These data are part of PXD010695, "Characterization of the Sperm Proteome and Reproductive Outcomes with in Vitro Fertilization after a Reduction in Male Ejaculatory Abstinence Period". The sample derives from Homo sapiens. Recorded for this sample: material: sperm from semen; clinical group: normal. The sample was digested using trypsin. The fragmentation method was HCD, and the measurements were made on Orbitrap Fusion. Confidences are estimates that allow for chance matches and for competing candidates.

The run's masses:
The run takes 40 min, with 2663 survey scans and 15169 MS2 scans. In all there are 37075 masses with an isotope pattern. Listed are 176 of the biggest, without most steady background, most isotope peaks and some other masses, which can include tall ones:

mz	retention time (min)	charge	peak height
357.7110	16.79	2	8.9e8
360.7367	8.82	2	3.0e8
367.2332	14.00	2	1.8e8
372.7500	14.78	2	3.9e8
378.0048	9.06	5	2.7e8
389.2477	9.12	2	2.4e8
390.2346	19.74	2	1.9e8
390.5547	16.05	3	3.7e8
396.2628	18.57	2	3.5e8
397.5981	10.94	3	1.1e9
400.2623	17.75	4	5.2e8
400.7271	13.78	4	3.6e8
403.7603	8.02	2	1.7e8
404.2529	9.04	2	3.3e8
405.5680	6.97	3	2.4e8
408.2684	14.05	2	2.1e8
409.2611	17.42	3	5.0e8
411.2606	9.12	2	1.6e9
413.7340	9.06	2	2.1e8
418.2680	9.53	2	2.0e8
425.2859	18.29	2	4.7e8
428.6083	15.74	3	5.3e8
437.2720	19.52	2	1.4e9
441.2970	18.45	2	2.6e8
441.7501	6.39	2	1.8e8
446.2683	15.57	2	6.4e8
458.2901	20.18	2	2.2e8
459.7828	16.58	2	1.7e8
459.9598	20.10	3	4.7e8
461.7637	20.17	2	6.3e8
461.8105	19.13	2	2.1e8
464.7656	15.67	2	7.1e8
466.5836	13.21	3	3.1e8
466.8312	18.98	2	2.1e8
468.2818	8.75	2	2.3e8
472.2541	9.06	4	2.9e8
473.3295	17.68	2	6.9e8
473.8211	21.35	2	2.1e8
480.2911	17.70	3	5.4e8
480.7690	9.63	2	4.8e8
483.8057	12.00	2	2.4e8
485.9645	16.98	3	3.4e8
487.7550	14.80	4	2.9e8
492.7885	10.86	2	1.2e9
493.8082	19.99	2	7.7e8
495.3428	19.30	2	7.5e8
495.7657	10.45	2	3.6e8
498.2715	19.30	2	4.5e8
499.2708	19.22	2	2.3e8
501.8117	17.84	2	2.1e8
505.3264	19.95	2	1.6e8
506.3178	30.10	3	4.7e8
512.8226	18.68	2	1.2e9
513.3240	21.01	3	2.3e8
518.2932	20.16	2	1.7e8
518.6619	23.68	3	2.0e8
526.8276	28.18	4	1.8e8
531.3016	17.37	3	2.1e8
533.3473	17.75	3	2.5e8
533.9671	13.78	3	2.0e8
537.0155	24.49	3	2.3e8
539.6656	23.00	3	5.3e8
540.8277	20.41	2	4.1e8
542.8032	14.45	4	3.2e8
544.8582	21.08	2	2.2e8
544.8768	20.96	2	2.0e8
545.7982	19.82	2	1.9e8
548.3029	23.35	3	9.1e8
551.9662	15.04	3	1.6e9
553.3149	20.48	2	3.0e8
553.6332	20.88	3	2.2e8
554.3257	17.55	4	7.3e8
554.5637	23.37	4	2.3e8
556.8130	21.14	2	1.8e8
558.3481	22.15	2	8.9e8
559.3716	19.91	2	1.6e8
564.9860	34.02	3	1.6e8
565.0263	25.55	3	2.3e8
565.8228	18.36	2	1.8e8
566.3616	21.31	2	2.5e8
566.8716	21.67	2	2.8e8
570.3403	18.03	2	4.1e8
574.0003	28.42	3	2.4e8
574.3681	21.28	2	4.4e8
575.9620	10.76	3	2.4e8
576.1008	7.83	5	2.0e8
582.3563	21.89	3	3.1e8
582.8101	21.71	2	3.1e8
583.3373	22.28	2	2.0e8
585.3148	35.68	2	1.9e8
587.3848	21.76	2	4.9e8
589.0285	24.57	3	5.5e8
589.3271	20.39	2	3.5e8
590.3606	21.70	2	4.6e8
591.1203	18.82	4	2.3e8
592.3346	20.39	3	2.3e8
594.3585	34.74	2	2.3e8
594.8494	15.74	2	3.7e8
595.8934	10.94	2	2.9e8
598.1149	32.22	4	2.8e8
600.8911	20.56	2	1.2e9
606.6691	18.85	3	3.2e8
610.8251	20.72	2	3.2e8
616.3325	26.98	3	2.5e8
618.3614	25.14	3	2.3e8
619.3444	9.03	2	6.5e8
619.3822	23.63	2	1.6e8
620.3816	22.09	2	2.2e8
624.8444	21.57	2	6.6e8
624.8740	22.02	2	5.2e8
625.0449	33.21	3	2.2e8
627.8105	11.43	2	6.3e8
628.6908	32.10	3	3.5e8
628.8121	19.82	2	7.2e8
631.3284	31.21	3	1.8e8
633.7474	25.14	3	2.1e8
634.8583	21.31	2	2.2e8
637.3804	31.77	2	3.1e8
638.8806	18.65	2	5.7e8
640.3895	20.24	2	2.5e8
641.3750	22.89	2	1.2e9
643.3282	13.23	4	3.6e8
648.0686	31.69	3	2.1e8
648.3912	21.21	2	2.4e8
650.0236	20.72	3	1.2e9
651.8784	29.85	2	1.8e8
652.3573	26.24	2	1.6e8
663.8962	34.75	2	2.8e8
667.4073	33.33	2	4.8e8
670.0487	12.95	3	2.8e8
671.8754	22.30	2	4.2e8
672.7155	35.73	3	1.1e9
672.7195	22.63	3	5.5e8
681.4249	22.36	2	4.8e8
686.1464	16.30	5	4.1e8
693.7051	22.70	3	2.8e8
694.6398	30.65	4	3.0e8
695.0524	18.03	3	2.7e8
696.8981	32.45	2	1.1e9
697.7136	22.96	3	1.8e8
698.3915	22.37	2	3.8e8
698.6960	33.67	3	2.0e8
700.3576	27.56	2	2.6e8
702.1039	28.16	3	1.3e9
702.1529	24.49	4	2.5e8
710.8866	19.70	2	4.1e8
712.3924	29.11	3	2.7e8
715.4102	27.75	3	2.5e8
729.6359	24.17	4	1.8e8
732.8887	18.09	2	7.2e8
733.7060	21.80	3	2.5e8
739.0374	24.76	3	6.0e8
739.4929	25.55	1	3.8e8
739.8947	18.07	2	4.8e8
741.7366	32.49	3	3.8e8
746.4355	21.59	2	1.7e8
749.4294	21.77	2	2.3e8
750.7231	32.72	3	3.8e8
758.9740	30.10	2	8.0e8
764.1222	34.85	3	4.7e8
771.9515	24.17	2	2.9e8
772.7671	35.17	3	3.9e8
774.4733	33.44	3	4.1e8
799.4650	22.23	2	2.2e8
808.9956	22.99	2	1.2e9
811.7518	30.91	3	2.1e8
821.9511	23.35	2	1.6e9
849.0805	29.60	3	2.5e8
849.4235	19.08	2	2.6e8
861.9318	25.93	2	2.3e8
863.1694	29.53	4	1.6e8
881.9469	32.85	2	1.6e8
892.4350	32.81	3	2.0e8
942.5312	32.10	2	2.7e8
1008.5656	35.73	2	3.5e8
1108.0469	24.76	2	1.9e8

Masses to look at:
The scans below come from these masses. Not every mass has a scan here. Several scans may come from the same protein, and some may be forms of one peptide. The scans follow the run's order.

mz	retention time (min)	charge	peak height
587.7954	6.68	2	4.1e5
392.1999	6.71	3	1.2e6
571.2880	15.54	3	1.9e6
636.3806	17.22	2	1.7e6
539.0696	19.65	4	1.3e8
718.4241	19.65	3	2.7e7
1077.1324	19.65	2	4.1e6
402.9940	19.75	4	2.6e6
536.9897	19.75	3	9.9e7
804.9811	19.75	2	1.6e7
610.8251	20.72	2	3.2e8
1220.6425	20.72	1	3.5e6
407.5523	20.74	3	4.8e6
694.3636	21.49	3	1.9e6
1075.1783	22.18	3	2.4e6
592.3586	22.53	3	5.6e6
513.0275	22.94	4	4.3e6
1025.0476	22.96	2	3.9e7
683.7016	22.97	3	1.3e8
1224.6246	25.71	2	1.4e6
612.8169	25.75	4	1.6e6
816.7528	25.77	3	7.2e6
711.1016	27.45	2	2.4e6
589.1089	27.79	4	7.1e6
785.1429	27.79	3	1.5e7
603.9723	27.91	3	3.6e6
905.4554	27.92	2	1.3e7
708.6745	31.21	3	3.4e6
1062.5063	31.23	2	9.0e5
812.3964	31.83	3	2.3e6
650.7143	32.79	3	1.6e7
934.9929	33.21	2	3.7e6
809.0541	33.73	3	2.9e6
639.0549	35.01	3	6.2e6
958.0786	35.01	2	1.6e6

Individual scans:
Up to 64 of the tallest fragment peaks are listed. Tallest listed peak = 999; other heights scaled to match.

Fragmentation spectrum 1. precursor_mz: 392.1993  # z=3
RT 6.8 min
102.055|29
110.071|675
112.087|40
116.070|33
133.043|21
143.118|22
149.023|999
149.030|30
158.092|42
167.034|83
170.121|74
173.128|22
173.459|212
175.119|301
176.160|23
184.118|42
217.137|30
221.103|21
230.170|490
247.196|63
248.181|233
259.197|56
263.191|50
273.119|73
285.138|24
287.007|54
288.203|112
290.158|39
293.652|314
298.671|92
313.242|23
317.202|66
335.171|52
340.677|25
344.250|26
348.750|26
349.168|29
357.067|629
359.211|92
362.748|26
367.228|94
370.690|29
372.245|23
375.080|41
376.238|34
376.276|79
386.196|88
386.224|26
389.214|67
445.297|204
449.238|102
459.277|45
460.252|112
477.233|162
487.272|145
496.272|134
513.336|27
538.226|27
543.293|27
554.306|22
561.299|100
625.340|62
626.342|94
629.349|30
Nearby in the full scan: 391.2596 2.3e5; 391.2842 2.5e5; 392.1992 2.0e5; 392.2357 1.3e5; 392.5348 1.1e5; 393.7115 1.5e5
Top hit: [+229.1629]-SC[+57.0215]HTAVDR (99%)
Peak assignments: imm H 110.071; imm R-NH3 112.087; imm C(cam) 133.043; y1-NH3 158.092; y1 175.119; tag ion 230.170; y2-NH3 273.119; b1 317.202; y6-H2O++ 340.677; b4-H2O++ 349.168; p-H2O+++ 386.196; y3 389.214; a2 449.238; y4 460.252; b2 477.233; y5-H2O 543.293; y5 561.299

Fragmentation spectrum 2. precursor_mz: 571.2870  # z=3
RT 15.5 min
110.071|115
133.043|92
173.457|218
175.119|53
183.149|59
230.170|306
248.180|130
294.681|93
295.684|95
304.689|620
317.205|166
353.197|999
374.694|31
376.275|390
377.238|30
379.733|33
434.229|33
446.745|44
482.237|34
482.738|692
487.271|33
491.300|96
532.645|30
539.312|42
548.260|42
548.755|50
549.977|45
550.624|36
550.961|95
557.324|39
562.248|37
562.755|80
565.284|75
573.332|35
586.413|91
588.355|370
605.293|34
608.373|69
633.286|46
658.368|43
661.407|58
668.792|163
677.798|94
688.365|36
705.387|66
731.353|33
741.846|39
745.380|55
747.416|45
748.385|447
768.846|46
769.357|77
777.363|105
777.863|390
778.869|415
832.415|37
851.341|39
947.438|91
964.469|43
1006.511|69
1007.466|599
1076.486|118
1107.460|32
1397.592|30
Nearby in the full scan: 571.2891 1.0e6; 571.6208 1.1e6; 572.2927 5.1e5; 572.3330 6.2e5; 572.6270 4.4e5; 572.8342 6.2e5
Top hit: [+229.1629]-FGRN[+0.9840]GSDC[+57.0215]PDK[+229.1629] (99%)
Peak assignments: imm C(cam) 133.043; tag ion 230.170; y3++ 294.681; b3++ 295.684; b4++ 353.197; y4++ 374.694; y1 376.275; b1 377.238; b7++ 482.738; y2 491.300; b8++ 562.755; p-H2O+++ 565.284; b3-NH3 573.332; y3 588.355; b10++ 668.792; b4-NH3 688.365; b4 705.387; y4-NH3 731.353; b5-NH3 745.380; y4 748.385; b6-NH3 832.415; b7-NH3 947.438; b7 964.469; y7 1007.466

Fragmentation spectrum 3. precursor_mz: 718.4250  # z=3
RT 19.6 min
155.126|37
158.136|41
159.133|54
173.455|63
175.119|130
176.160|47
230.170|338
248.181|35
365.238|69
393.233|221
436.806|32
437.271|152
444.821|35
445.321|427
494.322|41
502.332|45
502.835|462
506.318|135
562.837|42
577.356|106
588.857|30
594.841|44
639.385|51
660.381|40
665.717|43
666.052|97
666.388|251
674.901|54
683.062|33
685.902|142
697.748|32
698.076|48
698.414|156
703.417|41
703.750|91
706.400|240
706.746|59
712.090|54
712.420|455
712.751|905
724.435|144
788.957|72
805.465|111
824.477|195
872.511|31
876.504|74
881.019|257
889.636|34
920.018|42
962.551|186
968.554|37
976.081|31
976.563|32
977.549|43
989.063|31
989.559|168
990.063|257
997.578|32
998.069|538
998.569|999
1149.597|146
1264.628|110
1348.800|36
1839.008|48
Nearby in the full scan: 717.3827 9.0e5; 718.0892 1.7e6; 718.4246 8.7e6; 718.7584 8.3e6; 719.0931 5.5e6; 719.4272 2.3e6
Top hit: [+229.1629]-YLAEVATGDDK[+229.1629]K[+229.1629]R (99%)
Peak assignments: y1 175.119; tag ion 230.170; a1 365.238; b1 393.233; y3-NH3++ 436.806; y3++ 445.321; y4-NH3++ 494.322; y4++ 502.835; b2 506.318; b3 577.356; y6++ 588.857; y7++ 639.385; y8-NH3++ 666.388; y8++ 674.901; b4 706.400; p-H2O+++ 712.420; p-NH3+++ 712.751; y9++ 724.435; y10++ 788.957; b5 805.465; y11++ 824.477; y12-NH3++ 872.511; b6 876.504; y12++ 881.019; y3 889.636; b7 977.549; b9 1149.597; b10 1264.628; y8 1348.800

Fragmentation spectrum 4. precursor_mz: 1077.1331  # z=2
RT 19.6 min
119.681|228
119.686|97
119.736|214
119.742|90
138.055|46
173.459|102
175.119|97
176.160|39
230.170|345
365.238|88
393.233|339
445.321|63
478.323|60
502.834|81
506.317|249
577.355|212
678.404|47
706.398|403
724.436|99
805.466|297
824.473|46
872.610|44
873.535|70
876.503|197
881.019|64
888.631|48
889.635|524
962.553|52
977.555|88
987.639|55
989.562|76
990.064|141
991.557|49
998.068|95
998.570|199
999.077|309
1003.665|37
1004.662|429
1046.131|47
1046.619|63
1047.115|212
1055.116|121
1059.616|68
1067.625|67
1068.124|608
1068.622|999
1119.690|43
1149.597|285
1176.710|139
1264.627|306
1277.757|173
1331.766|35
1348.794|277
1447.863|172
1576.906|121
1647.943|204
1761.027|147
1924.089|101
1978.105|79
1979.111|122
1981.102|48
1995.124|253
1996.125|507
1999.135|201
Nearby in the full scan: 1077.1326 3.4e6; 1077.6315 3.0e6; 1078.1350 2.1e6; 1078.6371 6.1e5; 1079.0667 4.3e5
The same neutral mass as scan 3, at another charge and at about the same time. Shared peaks include scan 3's b9, b10, y1, y3, y8, y9++, y11++ and y12++.
Top hit: [+229.1629]-YLAEVATGDDK[+229.1629]K[+229.1629]R (99%)
Peak assignments: y1 175.119; tag ion 230.170; a1 365.238; b1 393.233; a2 478.323; b2 506.317; b3 577.355; a4 678.404; b4 706.398; y9++ 724.436; b5 805.466; y11++ 824.473; y3-NH3 872.610; b6 876.503; y12++ 881.019; y3 889.635; b7 977.555; y4-NH3 987.639; y4 1004.662; p-H2O++ 1068.124; p-NH3++ 1068.622; y5 1119.690; b9 1149.597; y6 1176.710; b10 1264.627; y7 1277.757; y8-NH3 1331.766; y8 1348.794; y9 1447.863; y10 1576.906; y11 1647.943; y12 1761.027

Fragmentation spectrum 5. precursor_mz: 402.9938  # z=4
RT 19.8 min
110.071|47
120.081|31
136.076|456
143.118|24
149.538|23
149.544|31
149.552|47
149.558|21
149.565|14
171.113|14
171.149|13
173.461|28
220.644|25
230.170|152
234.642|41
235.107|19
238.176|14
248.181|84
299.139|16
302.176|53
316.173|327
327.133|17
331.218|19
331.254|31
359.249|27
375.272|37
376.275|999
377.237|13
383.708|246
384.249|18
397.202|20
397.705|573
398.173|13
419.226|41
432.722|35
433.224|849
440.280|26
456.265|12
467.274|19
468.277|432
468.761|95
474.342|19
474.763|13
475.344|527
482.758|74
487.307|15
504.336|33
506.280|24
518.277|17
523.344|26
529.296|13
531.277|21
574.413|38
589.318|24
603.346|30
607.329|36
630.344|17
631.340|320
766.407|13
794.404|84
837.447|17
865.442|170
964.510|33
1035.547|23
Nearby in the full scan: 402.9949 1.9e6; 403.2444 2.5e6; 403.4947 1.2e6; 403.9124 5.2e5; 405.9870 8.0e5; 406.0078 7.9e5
Top hit: [+229.1629]-THYYAVAVVK[+229.1629] (99%)
Peak assignments: imm H 110.071; imm Y 136.076; int AV-CO 143.118; int AV 171.113; tag ion 230.170; b2++ 234.642; int YA 235.107; y2++ 238.176; int YY-CO 299.139; b3++ 316.173; int YY 327.133; b1 331.218; y1-NH3 359.249; y1 376.275; b4++ 397.705; int YYA 398.173; b5++ 433.224; a2 440.280; b2 468.277; y2 475.344; b6++ 482.758; b7++ 518.277; y3 574.413; a3 603.346; b3 631.340; a4 766.407; b4 794.404; a5 837.447; b5 865.442; b6 964.510; b7 1035.547

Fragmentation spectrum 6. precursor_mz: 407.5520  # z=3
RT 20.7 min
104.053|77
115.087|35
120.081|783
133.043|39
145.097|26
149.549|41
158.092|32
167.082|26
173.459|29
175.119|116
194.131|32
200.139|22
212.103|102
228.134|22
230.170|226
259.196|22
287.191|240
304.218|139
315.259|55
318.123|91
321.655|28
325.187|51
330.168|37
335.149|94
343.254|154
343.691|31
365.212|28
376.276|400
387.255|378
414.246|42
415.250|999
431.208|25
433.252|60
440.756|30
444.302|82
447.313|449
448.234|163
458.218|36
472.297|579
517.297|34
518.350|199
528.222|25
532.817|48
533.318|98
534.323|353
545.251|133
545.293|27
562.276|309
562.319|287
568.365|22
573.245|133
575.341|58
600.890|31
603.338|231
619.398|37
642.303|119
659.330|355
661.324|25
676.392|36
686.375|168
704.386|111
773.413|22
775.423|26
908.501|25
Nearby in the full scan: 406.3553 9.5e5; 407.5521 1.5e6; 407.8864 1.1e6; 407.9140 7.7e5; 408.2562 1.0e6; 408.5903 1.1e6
Top hit: [+229.1629]-GQFPNLC[+57.0215]R (99%)
Peak assignments: imm F 120.081; imm C(cam) 133.043; y1-NH3 158.092; y1 175.119; int NL-CO 200.139; int PN 212.103; int NL 228.134; tag ion 230.170; a1 259.196; b1 287.191; y2-NH3 318.123; y5-NH3++ 321.655; int PNL 325.187; y5++ 330.168; y2 335.149; a2 387.255; b2 415.250; y3-NH3 431.208; y3 448.234; a3 534.323; y4-NH3 545.251; b3-NH3 545.293; y4 562.276; b3 562.319; y5-NH3 642.303; y5 659.330; b5 773.413

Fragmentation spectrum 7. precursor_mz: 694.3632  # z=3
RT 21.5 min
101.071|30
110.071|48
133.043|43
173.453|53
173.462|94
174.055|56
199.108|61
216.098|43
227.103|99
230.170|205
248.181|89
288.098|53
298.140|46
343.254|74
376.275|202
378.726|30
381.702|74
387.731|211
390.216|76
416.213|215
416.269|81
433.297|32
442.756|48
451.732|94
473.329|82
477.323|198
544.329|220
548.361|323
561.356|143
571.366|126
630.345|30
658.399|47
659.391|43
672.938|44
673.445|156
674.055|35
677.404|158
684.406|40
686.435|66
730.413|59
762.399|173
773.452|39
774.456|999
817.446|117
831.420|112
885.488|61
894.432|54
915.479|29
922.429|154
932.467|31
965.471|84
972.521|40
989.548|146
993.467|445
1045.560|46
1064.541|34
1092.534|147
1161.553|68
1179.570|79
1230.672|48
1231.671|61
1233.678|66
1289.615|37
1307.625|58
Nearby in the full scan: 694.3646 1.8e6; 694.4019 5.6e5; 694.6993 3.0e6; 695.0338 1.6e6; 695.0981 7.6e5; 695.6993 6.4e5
Top hit: [+229.1629]-SVQW[+31.9898]C[+57.0215]AVSQPEATK[+229.1629] (90%)
Peak assignments: imm Q 101.071; imm C(cam) 133.043; int PE-CO 199.108; int SQ 216.098; int PE 227.103; tag ion 230.170; int PEA 298.140; y1 376.275; y5-H2O++ 378.726; y5++ 387.731; b2 416.269; y6-H2O++ 442.756; y2 477.323; b3 544.329; y3 548.361; y4-H2O 659.391; y4 677.404; b4 762.399; y5 774.456; y6-NH3 885.488; a5 894.432; b5 922.429; a6 965.471; y7-NH3 972.521; y7 989.548; b6 993.467; a7 1064.541; b7 1092.534; b8-H2O 1161.553; b8 1179.570; b9-H2O 1289.615; b9 1307.625

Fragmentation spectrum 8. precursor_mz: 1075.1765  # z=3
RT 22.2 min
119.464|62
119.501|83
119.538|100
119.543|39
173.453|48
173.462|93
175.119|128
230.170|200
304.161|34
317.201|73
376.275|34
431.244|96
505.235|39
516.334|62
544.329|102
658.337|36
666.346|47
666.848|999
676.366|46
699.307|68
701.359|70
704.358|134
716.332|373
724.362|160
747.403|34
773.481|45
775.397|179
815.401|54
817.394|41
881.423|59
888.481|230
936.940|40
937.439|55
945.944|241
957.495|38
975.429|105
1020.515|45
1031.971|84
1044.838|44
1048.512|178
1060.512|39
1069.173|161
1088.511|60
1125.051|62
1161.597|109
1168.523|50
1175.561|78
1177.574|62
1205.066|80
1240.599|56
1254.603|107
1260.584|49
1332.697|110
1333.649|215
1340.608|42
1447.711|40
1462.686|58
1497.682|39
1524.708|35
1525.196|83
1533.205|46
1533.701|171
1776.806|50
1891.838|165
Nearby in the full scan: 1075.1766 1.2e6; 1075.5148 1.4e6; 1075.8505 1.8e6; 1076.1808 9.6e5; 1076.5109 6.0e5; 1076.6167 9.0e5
Top hit: [+229.1629]-SNLC[+57.0215]ALC[+57.0215]IGDEQGEN[+0.9840]K[+229.1629]C[+57.0215]VPNSNER (99%)
Peak assignments: y1 175.119; tag ion 230.170; y2 304.161; b1 317.201; b2 431.244; y4 505.235; a3 516.334; b3 544.329; y9-NH3++ 658.337; y9++ 666.848; a4 676.366; y6-NH3 699.307; b4 704.358; y6 716.332; y10++ 724.362; a5 747.403; b5 775.397; y7 815.401; y12++ 817.394; y13++ 881.423; b6 888.481; y14-H2O++ 936.940; y14-NH3++ 937.439; y14++ 945.944; y8 975.429; a7 1020.515; y16++ 1031.971; b7 1048.512; p-H2O+++ 1069.173; y17++ 1088.511; b16++ 1125.051; b8 1161.597; y18++ 1168.523; b17++ 1205.066; b18++ 1254.603; y20++ 1260.584; y9 1332.697; b10 1333.649; y21++ 1340.608; y10 1447.711; b11 1462.686; b23++ 1525.196; b14 1776.806; b15 1891.838

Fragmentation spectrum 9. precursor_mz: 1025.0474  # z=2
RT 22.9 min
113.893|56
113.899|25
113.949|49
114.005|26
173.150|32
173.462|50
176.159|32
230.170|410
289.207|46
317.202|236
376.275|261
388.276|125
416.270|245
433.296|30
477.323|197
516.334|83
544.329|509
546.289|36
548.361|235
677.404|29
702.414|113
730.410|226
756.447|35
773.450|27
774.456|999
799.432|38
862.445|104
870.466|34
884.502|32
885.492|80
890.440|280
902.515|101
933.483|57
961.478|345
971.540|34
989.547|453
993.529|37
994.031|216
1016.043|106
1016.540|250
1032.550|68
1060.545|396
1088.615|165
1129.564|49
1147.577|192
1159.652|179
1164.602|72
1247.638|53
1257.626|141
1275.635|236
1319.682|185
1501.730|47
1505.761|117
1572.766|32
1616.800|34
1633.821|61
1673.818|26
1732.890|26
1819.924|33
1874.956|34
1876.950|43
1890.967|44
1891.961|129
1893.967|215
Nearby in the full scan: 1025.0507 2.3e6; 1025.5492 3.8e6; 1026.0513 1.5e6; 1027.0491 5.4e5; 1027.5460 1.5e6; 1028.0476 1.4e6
Compared with scan 7, this peptide measures about 31.99 Da lighter. Shared peaks include that scan's b2, b3, y1, y2, y3, y4, y5 and y7. Moved by the same mass: scan 7's b4 to 730.410, b5 to 890.440, b6 to 961.478, b7 to 1060.545, b8 to 1147.577.
Top hit: [+229.1629]-SVQWC[+57.0215]AVSQPEATK[+229.1629] (99%)
Peak assignments: tag ion 230.170; a1 289.207; b1 317.202; y1 376.275; a2 388.276; b2 416.270; y2 477.323; a3 516.334; b3 544.329; y3 548.361; y4 677.404; a4 702.414; b4 730.410; y5-H2O 756.447; y5 774.456; a5 862.445; y6-H2O 884.502; y6-NH3 885.492; b5 890.440; y6 902.515; a6 933.483; b6 961.478; y7-H2O 971.540; y7 989.547; p-H2O++ 1016.043; p-NH3++ 1016.540; a7 1032.550; b7 1060.545; y8 1088.615; b8-H2O 1129.564; b8 1147.577; y9 1159.652; a9 1247.638; b9-H2O 1257.626; b9 1275.635; y10 1319.682; b11 1501.730; y11 1505.761; b12 1572.766; y12-NH3 1616.800; y12 1633.821; b13 1673.818; y13 1732.890

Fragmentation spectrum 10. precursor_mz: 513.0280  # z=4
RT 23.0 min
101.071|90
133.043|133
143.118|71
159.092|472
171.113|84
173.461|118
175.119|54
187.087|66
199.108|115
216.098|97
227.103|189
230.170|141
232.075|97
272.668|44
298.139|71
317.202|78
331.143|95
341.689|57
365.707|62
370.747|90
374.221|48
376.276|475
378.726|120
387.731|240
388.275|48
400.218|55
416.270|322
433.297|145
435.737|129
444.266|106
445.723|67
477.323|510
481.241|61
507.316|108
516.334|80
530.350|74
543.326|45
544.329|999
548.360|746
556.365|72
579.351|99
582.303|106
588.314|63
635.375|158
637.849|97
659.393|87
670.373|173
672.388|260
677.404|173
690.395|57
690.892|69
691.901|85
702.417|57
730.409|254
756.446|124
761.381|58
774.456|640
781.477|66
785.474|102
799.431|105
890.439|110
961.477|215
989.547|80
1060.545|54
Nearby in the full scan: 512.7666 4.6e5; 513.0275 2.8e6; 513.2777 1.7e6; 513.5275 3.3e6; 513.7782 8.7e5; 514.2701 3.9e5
Same neutral mass as scan 9, at another charge and at about the same time. Recurring here: that scan's b6, b7, y1, y2, y3, y4, y5 and y7.
Top hit: [+229.1629]-SVQWC[+57.0215]AVSQPEATK[+229.1629] (99%)
Peak assignments: imm Q 101.071; imm C(cam) 133.043; int AV-CO 143.118; imm W 159.092; int AV 171.113; int PE-CO 199.108; int SQ 216.098; int PE 227.103; tag ion 230.170; int C[+57.0215]A 232.075; int PEA 298.139; b1 317.202; int C[+57.0215]AV 331.143; y1 376.276; y5-H2O++ 378.726; y5++ 387.731; a2 388.275; b2 416.270; y2 477.323; a3 516.334; y3-H2O 530.350; b3 544.329; y3 548.360; y4-H2O 659.393; y4 677.404; a4 702.417; b4 730.409; y5-H2O 756.446; y5 774.456; b5 890.439; b6 961.477; y7 989.547; b7 1060.545

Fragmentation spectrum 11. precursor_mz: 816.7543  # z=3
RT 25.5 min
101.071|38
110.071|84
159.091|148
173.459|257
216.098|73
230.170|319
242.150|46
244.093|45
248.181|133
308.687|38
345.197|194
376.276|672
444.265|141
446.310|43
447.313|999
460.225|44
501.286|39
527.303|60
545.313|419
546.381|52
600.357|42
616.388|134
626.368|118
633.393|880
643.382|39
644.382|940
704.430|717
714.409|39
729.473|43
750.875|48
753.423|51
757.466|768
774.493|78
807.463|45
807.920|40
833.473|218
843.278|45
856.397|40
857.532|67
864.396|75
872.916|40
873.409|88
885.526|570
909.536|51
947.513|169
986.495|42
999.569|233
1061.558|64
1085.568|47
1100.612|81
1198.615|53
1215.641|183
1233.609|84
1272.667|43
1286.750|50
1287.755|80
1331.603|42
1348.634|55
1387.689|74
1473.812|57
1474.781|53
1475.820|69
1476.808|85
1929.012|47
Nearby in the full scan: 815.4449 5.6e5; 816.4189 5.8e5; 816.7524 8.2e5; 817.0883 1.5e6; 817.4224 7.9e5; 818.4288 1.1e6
Top hit: [+229.1629]-DVTVLQNTDGN[+0.9840]NNEAWAK[+229.1629] (98%)
Peak assignments: imm Q 101.071; imm W 159.091; int NT 216.098; tag ion 230.170; int LQ 242.150; int NE 244.093; y3-NH3++ 308.687; b1 345.197; y1 376.276; b2 444.265; y2 447.313; b3-H2O 527.303; b3 545.313; a4 616.388; b4-H2O 626.368; y3 633.393; b4 644.382; y4 704.430; a5 729.473; b5 757.466; y5 833.473; a6 857.532; b6 885.526; y6 947.513; b7 999.569; y7 1061.558; b8 1100.612; b9-NH3 1198.615; b9 1215.641; y9 1233.609; b10 1272.667; y10-NH3 1331.603; y10 1348.634; b11 1387.689

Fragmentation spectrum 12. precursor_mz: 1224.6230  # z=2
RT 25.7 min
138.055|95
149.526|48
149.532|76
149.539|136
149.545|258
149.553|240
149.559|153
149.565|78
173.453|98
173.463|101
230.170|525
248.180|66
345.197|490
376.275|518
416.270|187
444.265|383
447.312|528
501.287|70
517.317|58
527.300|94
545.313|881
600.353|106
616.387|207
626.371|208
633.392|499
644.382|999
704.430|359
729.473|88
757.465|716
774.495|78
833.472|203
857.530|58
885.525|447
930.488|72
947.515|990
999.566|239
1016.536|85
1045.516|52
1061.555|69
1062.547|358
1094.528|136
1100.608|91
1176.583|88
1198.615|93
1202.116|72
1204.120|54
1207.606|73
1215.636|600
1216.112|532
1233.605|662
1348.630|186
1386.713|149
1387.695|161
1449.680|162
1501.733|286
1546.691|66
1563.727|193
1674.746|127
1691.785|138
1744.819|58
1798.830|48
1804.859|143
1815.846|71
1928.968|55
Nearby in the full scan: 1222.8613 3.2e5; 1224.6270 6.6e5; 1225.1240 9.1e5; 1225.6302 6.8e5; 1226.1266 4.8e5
Same neutral mass as scan 11, in a different charge state and at about the same time. A modification may sit on another residue here, which would move the fragments between the two sites. Recurring here: that scan's y1, y2, y3, y4, y5, y6, y9 and y10.
Top hit: [+229.1629]-DVTVLQNTDGNN[+0.9840]NEAWAK[+229.1629] (85%); or [+229.1629]-DVTVLQNTDGN[+0.9840]NNEAWAK[+229.1629] (10%)
Peak assignments (first sequence): tag ion 230.170; b1 345.197; y1 376.275; a2 416.270; b2 444.265; y2 447.312; a3 517.317; b3-H2O 527.300; b3 545.313; a4 616.387; b4-H2O 626.371; y3 633.392; b4 644.382; y4 704.430; a5 729.473; b5 757.465; y5 833.472; a6 857.530; b6 885.525; y6-NH3 930.488; y6 947.515; b7 999.566; y7-NH3 1045.516; y7 1062.547; b8 1100.608; y8 1176.583; b9-NH3 1198.615; b9 1215.636; p-NH3++ 1216.112; y9 1233.605; y10 1348.630; b11 1386.713; y11 1449.680; b12 1501.733; y12-NH3 1546.691; y12 1563.727; y13-NH3 1674.746; y13 1691.785; b14 1744.819; b15-NH3 1798.830; y14 1804.859; b15 1815.846

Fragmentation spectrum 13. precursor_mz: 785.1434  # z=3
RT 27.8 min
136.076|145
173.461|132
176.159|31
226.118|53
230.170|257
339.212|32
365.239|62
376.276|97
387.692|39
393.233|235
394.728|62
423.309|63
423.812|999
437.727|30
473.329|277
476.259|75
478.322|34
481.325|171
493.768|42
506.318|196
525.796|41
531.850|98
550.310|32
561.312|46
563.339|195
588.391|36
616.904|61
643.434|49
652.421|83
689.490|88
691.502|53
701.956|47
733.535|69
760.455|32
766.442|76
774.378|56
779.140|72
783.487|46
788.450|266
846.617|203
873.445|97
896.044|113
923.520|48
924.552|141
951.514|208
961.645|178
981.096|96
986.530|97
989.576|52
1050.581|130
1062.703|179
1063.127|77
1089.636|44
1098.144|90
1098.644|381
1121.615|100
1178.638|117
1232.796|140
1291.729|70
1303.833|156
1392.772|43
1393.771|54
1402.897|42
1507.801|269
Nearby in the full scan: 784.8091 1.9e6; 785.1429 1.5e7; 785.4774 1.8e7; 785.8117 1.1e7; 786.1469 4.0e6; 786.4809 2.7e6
Top hit: [+229.1629]-YLGPQYVAGITN[+0.9840]LK[+229.1629]K[+229.1629] (99%)
Peak assignments: imm Y 136.076; int PQ 226.118; tag ion 230.170; a1 365.239; y1 376.276; b1 393.233; y3++ 423.812; a2 478.322; y4++ 481.325; b2 506.318; y5++ 531.850; b3 563.339; y6++ 588.391; y7++ 616.904; y8++ 652.421; y9++ 701.956; y2 733.535; a5 760.455; p-H2O+++ 779.140; y10++ 783.487; b5 788.450; y3 846.617; y12++ 896.044; a6 923.520; y13++ 924.552; b6 951.514; y4 961.645; y14++ 981.096; b14++ 989.576; b7 1050.581; b8 1121.615; b9 1178.638; y7 1232.796; b10 1291.729; y8 1303.833; b11 1392.772; b11 M+1 1393.771; y9 1402.897; b12 1507.801

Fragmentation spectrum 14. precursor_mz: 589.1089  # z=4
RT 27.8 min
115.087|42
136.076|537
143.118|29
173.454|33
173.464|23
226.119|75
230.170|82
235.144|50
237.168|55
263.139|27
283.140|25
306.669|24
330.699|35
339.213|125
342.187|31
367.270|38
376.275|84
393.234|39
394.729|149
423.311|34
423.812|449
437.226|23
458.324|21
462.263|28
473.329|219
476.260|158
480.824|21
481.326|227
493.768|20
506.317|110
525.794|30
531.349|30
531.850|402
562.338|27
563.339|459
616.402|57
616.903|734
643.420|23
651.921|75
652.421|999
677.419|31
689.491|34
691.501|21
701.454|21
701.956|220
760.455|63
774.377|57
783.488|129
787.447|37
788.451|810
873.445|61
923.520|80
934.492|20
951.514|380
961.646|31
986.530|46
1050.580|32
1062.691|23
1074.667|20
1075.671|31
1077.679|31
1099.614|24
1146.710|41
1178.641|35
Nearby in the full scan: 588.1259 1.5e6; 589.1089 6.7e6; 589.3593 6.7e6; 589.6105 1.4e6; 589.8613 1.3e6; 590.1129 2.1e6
Same neutral mass as scan 13, at another charge and at about the same time. The peaks in common include scan 13's y3++, y4, y4++, y5++, y7++, y8++, y9++ and y10++.
Top hit: [+229.1629]-YLGPQYVAGITN[+0.9840]LK[+229.1629]K[+229.1629] (99%)
Peak assignments: imm Y 136.076; int PQ 226.119; tag ion 230.170; int YV-CO 235.144; int YV 263.139; int GPQ 283.140; y2++ 367.270; y1 376.275; b1 393.234; y3++ 423.812; y4++ 481.326; b2 506.317; y5++ 531.850; b3 563.339; y7++ 616.903; y8-H2O++ 643.420; y8++ 652.421; y9++ 701.956; a5 760.455; y10++ 783.488; b5 788.451; a6 923.520; b6-NH3 934.492; b6 951.514; y4 961.646; b7 1050.580; y5 1062.691; b9 1178.641

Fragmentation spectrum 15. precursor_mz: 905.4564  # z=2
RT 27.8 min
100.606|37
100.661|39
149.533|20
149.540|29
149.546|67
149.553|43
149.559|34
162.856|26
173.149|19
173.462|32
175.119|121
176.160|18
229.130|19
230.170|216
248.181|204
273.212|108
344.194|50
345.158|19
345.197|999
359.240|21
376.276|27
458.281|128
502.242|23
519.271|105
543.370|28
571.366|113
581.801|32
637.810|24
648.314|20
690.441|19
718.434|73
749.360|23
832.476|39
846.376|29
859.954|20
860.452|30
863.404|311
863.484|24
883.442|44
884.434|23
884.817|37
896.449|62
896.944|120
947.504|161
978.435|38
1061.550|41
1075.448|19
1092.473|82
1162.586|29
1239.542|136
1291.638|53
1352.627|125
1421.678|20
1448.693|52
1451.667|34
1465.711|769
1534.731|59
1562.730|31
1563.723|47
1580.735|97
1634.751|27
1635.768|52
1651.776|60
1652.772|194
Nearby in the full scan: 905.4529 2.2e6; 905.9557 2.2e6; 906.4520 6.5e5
Top hit: [+229.1629]-N[+0.9840]LLFNDNTEC[+57.0215]LAR (99%)
Peak assignments: y1 175.119; y2-NH3 229.130; tag ion 230.170; int C[+57.0215]LA 345.158; b1 345.197; y3 359.240; b2 458.281; y4-NH3 502.242; y4 519.271; a3 543.370; b3 571.366; y5 648.314; a4 690.441; b4 718.434; y6 749.360; b5 832.476; y7-NH3 846.376; y7 863.404; p-H2O++ 896.449; p-NH3++ 896.944; b6 947.504; y8 978.435; b7 1061.550; y9-NH3 1075.448; y9 1092.473; b8 1162.586; y10 1239.542; b9 1291.638; y11 1352.627; y12-NH3 1448.693; b10 1451.667; y12 1465.711

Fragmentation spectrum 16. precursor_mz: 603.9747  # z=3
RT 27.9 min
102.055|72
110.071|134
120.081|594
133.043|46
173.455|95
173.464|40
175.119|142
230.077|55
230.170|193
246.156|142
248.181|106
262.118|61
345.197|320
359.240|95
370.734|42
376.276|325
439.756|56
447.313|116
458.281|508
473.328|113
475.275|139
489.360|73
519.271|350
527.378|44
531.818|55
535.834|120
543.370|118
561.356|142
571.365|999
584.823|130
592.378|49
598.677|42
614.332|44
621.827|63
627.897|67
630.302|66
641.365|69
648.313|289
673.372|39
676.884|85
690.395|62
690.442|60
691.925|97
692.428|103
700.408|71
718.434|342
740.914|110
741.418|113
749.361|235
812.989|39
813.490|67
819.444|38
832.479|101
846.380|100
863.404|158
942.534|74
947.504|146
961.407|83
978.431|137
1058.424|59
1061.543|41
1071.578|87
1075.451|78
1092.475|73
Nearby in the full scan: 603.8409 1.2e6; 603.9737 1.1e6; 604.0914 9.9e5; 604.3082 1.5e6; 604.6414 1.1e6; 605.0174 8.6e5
The same neutral mass as scan 15, at another charge and at about the same time. Shared peaks include that scan's y1, y3, y4, y5, y6, y7, y8 and y9.
Top hit: [+229.1629]-N[+0.9840]LLFNDNTEC[+57.0215]LAR (99%)
Peak assignments: imm E 102.055; imm F 120.081; imm C(cam) 133.043; y1 175.119; int ND 230.077; tag ion 230.170; y2 246.156; int FN 262.118; b1 345.197; y3 359.240; b2 458.281; y4 519.271; a3 543.370; b3 571.365; y5-H2O 630.302; y5 648.313; a4 690.442; b4 718.434; y6 749.361; b5 832.479; y7-NH3 846.380; y7 863.404; b6 947.504; y8-NH3 961.407; y8 978.431; b7 1061.543; y9-NH3 1075.451; y9 1092.475

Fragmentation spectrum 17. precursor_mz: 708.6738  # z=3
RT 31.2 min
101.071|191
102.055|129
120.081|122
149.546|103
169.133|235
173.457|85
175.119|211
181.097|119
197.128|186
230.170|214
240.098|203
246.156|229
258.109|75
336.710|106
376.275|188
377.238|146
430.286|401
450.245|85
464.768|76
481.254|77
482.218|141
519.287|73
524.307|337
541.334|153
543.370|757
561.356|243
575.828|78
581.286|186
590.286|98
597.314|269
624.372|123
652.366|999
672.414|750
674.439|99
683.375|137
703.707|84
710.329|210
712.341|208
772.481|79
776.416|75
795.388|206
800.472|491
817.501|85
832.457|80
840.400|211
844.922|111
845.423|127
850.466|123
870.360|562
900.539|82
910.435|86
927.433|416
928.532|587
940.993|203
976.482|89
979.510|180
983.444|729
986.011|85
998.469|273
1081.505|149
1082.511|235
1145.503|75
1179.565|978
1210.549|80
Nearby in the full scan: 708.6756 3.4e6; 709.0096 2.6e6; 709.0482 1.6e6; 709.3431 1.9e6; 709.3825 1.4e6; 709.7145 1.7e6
Top hit: [+229.1629]-FFQPTEM[+15.9949]ASQDFFQR (99%)
Peak assignments: imm Q 101.071; imm E 102.055; imm F 120.081; y1 175.119; tag ion 230.170; b1 377.238; y3 450.245; b2 524.307; y4 597.314; a3 624.372; b3 652.366; y5 712.341; b5-H2O 832.457; y6 840.400; b5 850.466; y7 927.433; b6 979.510; y8 998.469; y9-CH4SO 1081.505; y9 1145.503; b8-H2O 1179.565; y10-CH4SO 1210.549

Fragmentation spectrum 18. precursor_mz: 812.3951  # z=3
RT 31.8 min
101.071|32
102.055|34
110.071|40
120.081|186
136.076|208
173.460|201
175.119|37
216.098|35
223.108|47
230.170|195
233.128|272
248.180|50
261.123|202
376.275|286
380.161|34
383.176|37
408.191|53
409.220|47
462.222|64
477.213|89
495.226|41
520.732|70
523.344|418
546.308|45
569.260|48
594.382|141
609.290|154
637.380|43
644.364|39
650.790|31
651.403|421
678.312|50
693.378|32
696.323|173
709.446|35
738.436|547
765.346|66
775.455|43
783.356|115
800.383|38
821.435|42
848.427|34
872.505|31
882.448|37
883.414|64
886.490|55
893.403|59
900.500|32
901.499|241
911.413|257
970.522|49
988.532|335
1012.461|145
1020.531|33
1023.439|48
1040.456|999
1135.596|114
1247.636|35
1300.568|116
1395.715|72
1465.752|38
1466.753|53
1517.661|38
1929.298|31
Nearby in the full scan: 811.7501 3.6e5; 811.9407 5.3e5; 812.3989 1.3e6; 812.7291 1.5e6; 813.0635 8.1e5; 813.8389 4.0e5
Top hit: unidentified

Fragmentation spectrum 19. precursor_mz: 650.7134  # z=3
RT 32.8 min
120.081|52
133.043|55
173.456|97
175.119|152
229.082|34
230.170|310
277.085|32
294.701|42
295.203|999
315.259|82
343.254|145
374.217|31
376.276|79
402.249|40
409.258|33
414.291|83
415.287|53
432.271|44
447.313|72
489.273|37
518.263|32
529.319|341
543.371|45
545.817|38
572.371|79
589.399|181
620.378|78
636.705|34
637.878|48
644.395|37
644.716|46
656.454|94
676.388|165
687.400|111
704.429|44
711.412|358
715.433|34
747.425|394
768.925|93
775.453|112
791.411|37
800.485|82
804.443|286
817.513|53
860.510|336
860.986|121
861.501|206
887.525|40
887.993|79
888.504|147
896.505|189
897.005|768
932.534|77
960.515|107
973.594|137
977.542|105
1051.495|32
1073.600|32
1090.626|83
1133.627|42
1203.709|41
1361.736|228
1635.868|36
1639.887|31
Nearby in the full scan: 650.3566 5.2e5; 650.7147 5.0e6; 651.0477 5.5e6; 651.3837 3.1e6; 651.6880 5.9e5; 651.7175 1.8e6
Top hit: [+229.1629]-LADFALLC[+57.0215]LDGK[+229.1629]R (99%)
Peak assignments: imm F 120.081; imm C(cam) 133.043; y1 175.119; tag ion 230.170; y3++ 295.203; a1 315.259; b1 343.254; y5++ 409.258; b2 414.291; int GK[+229.1629] 415.287; y6++ 489.273; b3 529.319; y7++ 545.817; y3-NH3 572.371; y3 589.399; y9++ 637.878; p-H2O+++ 644.716; b4 676.388; y4-NH3 687.400; y4 704.429; y10++ 711.412; b5 747.425; y11++ 768.925; y5-NH3 800.485; y12++ 804.443; y5 817.513; b6 860.510; b12++ 888.504; y6-NH3 960.515; b7 973.594; y6 977.542; y7-NH3 1073.600; y7 1090.626; b8 1133.627; y8 1203.709; b10 1361.736

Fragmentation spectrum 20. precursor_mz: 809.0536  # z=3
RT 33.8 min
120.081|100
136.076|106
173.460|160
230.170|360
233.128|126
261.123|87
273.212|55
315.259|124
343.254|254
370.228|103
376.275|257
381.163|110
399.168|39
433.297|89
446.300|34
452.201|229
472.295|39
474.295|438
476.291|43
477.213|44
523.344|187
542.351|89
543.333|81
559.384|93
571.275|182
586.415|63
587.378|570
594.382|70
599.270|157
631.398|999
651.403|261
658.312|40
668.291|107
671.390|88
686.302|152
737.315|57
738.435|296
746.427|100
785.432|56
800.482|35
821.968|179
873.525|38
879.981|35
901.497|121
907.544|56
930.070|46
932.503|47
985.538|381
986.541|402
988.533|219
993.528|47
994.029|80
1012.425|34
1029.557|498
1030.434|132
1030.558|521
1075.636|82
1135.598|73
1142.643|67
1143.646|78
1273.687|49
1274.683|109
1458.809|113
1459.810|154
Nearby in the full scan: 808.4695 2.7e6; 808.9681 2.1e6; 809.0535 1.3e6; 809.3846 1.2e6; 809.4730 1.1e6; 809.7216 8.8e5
Top hit: [+229.1629]-C[+47.9847]AFSSQEPYFSYSGAFK[+229.1629] (90%)
Peak assignments: imm F 120.081; imm Y 136.076; tag ion 230.170; y1 376.275; b1 381.163; b2 452.201; y2 523.344; a3 571.275; y3 594.382; b3 599.270; y4 651.403; b4-H2O 668.291; b4 686.302; y5 738.435; y6 901.497; y7 988.533; b7-H2O 1012.425; b7 1030.434; y8 1135.598

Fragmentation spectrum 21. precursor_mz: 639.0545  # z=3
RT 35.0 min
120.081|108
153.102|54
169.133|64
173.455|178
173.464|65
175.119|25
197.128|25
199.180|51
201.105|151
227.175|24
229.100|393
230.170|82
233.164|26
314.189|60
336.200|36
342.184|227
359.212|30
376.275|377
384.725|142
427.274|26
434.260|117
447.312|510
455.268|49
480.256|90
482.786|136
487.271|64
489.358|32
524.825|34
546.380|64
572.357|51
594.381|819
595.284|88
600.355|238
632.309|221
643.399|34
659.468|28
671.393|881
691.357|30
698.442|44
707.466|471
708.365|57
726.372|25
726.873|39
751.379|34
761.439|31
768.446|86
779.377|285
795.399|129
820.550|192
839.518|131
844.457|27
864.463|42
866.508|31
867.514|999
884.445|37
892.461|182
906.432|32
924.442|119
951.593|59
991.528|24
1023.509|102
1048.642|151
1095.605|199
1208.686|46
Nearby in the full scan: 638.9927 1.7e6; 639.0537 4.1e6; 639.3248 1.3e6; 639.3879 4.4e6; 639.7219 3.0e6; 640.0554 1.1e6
Top hit: [+229.1629]-EAGLAPVPMIIFAK[+229.1629] (99%)
Peak assignments: imm F 120.081; int PV-CO 169.133; int PV 197.128; int II-CO 199.180; int PM-CO 201.105; int II 227.175; int PM 229.100; tag ion 230.170; int PMI 342.184; b1 359.212; y1 376.275; y2 447.312; int PMII 455.268; b3 487.271; y7++ 524.825; a4 572.357; y3 594.381; b4 600.355; a5 643.399; b5 671.393; y4 707.466; b6 768.446; y5 820.550; a7 839.518; b7 867.514; y6 951.593; y7 1048.642; b9 1095.605; b10 1208.686

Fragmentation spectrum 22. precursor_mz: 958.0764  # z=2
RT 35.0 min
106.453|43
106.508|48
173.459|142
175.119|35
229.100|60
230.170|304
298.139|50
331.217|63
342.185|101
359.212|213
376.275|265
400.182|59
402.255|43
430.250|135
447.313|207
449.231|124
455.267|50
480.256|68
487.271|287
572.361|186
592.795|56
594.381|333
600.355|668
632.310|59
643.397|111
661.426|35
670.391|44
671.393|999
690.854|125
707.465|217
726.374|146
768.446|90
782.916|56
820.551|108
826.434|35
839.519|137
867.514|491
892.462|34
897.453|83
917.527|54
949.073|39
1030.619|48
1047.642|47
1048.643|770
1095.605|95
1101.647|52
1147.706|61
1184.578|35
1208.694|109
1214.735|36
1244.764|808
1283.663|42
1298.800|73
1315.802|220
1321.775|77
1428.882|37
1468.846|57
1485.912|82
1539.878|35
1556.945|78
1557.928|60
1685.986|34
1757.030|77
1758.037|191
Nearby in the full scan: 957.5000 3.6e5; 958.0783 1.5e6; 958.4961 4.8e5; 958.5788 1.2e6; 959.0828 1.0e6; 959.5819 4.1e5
The same neutral mass as scan 21, in a different charge state and at about the same time. Recurring here: scan 21's b9, b10, y1, y2, y3, y4, y5 and y7.
Top hit: [+229.1629]-EAGLAPVPMIIFAK[+229.1629] (99%)
Peak assignments: int PM 229.100; tag ion 230.170; a1 331.217; int PMI 342.185; b1 359.212; y1 376.275; a2 402.255; b2 430.250; y2 447.313; int PMII 455.267; b3 487.271; a4 572.361; y3 594.381; b4 600.355; a5 643.397; b5 671.393; y4 707.465; b6 768.446; y5 820.551; a7 839.519; b7 867.514; p-H2O++ 949.073; y7 1048.643; b9 1095.605; y8 1147.706; b10 1208.694; y9 1244.764; y10 1315.802; b11 1321.775; y11 1428.882; b12 1468.846; y12 1485.912; b13 1539.878; y13 1556.945

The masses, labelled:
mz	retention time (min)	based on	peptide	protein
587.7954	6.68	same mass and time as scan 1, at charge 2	[+229.1629]-SC[+57.0215]HTAVDR	LTF
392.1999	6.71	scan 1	[+229.1629]-SC[+57.0215]HTAVDR	LTF
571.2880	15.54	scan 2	[+229.1629]-FGRN[+0.9840]GSDC[+57.0215]PDK[+229.1629]	LTF
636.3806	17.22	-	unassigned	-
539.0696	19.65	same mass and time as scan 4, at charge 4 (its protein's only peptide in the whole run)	[+229.1629]-YLAEVATGDDK[+229.1629]K[+229.1629]R	SFN (rests on one peptide)
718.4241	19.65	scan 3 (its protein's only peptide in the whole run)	[+229.1629]-YLAEVATGDDK[+229.1629]K[+229.1629]R	SFN (rests on one peptide)
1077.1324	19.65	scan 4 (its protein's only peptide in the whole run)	[+229.1629]-YLAEVATGDDK[+229.1629]K[+229.1629]R	SFN (rests on one peptide)
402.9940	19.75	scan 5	[+229.1629]-THYYAVAVVK[+229.1629]	LTF
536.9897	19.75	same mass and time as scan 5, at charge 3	[+229.1629]-THYYAVAVVK[+229.1629]	LTF
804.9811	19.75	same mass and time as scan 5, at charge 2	[+229.1629]-THYYAVAVVK[+229.1629]	LTF
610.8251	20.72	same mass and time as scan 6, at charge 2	[+229.1629]-GQFPNLC[+57.0215]R	LTF
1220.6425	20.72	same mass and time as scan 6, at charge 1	[+229.1629]-GQFPNLC[+57.0215]R	LTF
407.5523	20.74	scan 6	[+229.1629]-GQFPNLC[+57.0215]R	LTF
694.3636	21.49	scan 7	[+229.1629]-SVQW[+31.9898]C[+57.0215]AVSQPEATK[+229.1629]	LTF
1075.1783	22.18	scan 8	[+229.1629]-SNLC[+57.0215]ALC[+57.0215]IGDEQGEN[+0.9840]K[+229.1629]C[+57.0215]VPNSNER	LTF
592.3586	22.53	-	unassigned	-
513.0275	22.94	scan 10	[+229.1629]-SVQWC[+57.0215]AVSQPEATK[+229.1629]	LTF
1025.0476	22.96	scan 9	[+229.1629]-SVQWC[+57.0215]AVSQPEATK[+229.1629]	LTF
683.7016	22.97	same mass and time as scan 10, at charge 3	[+229.1629]-SVQWC[+57.0215]AVSQPEATK[+229.1629]	LTF
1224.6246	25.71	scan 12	[+229.1629]-DVTVLQNTDGNN[+0.9840]NEAWAK[+229.1629] (site uncertain)	LTF
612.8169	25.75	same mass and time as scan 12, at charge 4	[+229.1629]-DVTVLQNTDGNN[+0.9840]NEAWAK[+229.1629] (site uncertain)	LTF
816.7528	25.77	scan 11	[+229.1629]-DVTVLQNTDGN[+0.9840]NNEAWAK[+229.1629]	LTF
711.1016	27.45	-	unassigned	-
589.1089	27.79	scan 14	[+229.1629]-YLGPQYVAGITN[+0.9840]LK[+229.1629]K[+229.1629]	LTF
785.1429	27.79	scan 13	[+229.1629]-YLGPQYVAGITN[+0.9840]LK[+229.1629]K[+229.1629]	LTF
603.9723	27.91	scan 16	[+229.1629]-N[+0.9840]LLFNDNTEC[+57.0215]LAR	LTF
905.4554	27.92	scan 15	[+229.1629]-N[+0.9840]LLFNDNTEC[+57.0215]LAR	LTF
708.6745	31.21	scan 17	[+229.1629]-FFQPTEM[+15.9949]ASQDFFQR	AP2A2
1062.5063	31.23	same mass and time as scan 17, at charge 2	[+229.1629]-FFQPTEM[+15.9949]ASQDFFQR	AP2A2
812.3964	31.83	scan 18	unassigned	-
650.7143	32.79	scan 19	[+229.1629]-LADFALLC[+57.0215]LDGK[+229.1629]R	LTF
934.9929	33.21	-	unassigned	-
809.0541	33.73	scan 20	[+229.1629]-C[+47.9847]AFSSQEPYFSYSGAFK[+229.1629]	LTF
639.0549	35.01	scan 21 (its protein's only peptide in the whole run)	[+229.1629]-EAGLAPVPMIIFAK[+229.1629]	UROD (rests on one peptide)
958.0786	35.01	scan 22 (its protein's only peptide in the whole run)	[+229.1629]-EAGLAPVPMIIFAK[+229.1629]	UROD (rests on one peptide)

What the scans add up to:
- Scans 1, 2, 5, 6, 7, 8, 9, 10, 11, 12, 13, 14, 15, 16, 19 and 20: 11 peptides of Lactotransferrin (LTF, P02788). These scans cover residues 24-37, 109-118, 183-190, 200-216, 477-484, 520-543, 566-583, 587-599, 639-649, 659-671 and 681-695 of its 710 residues.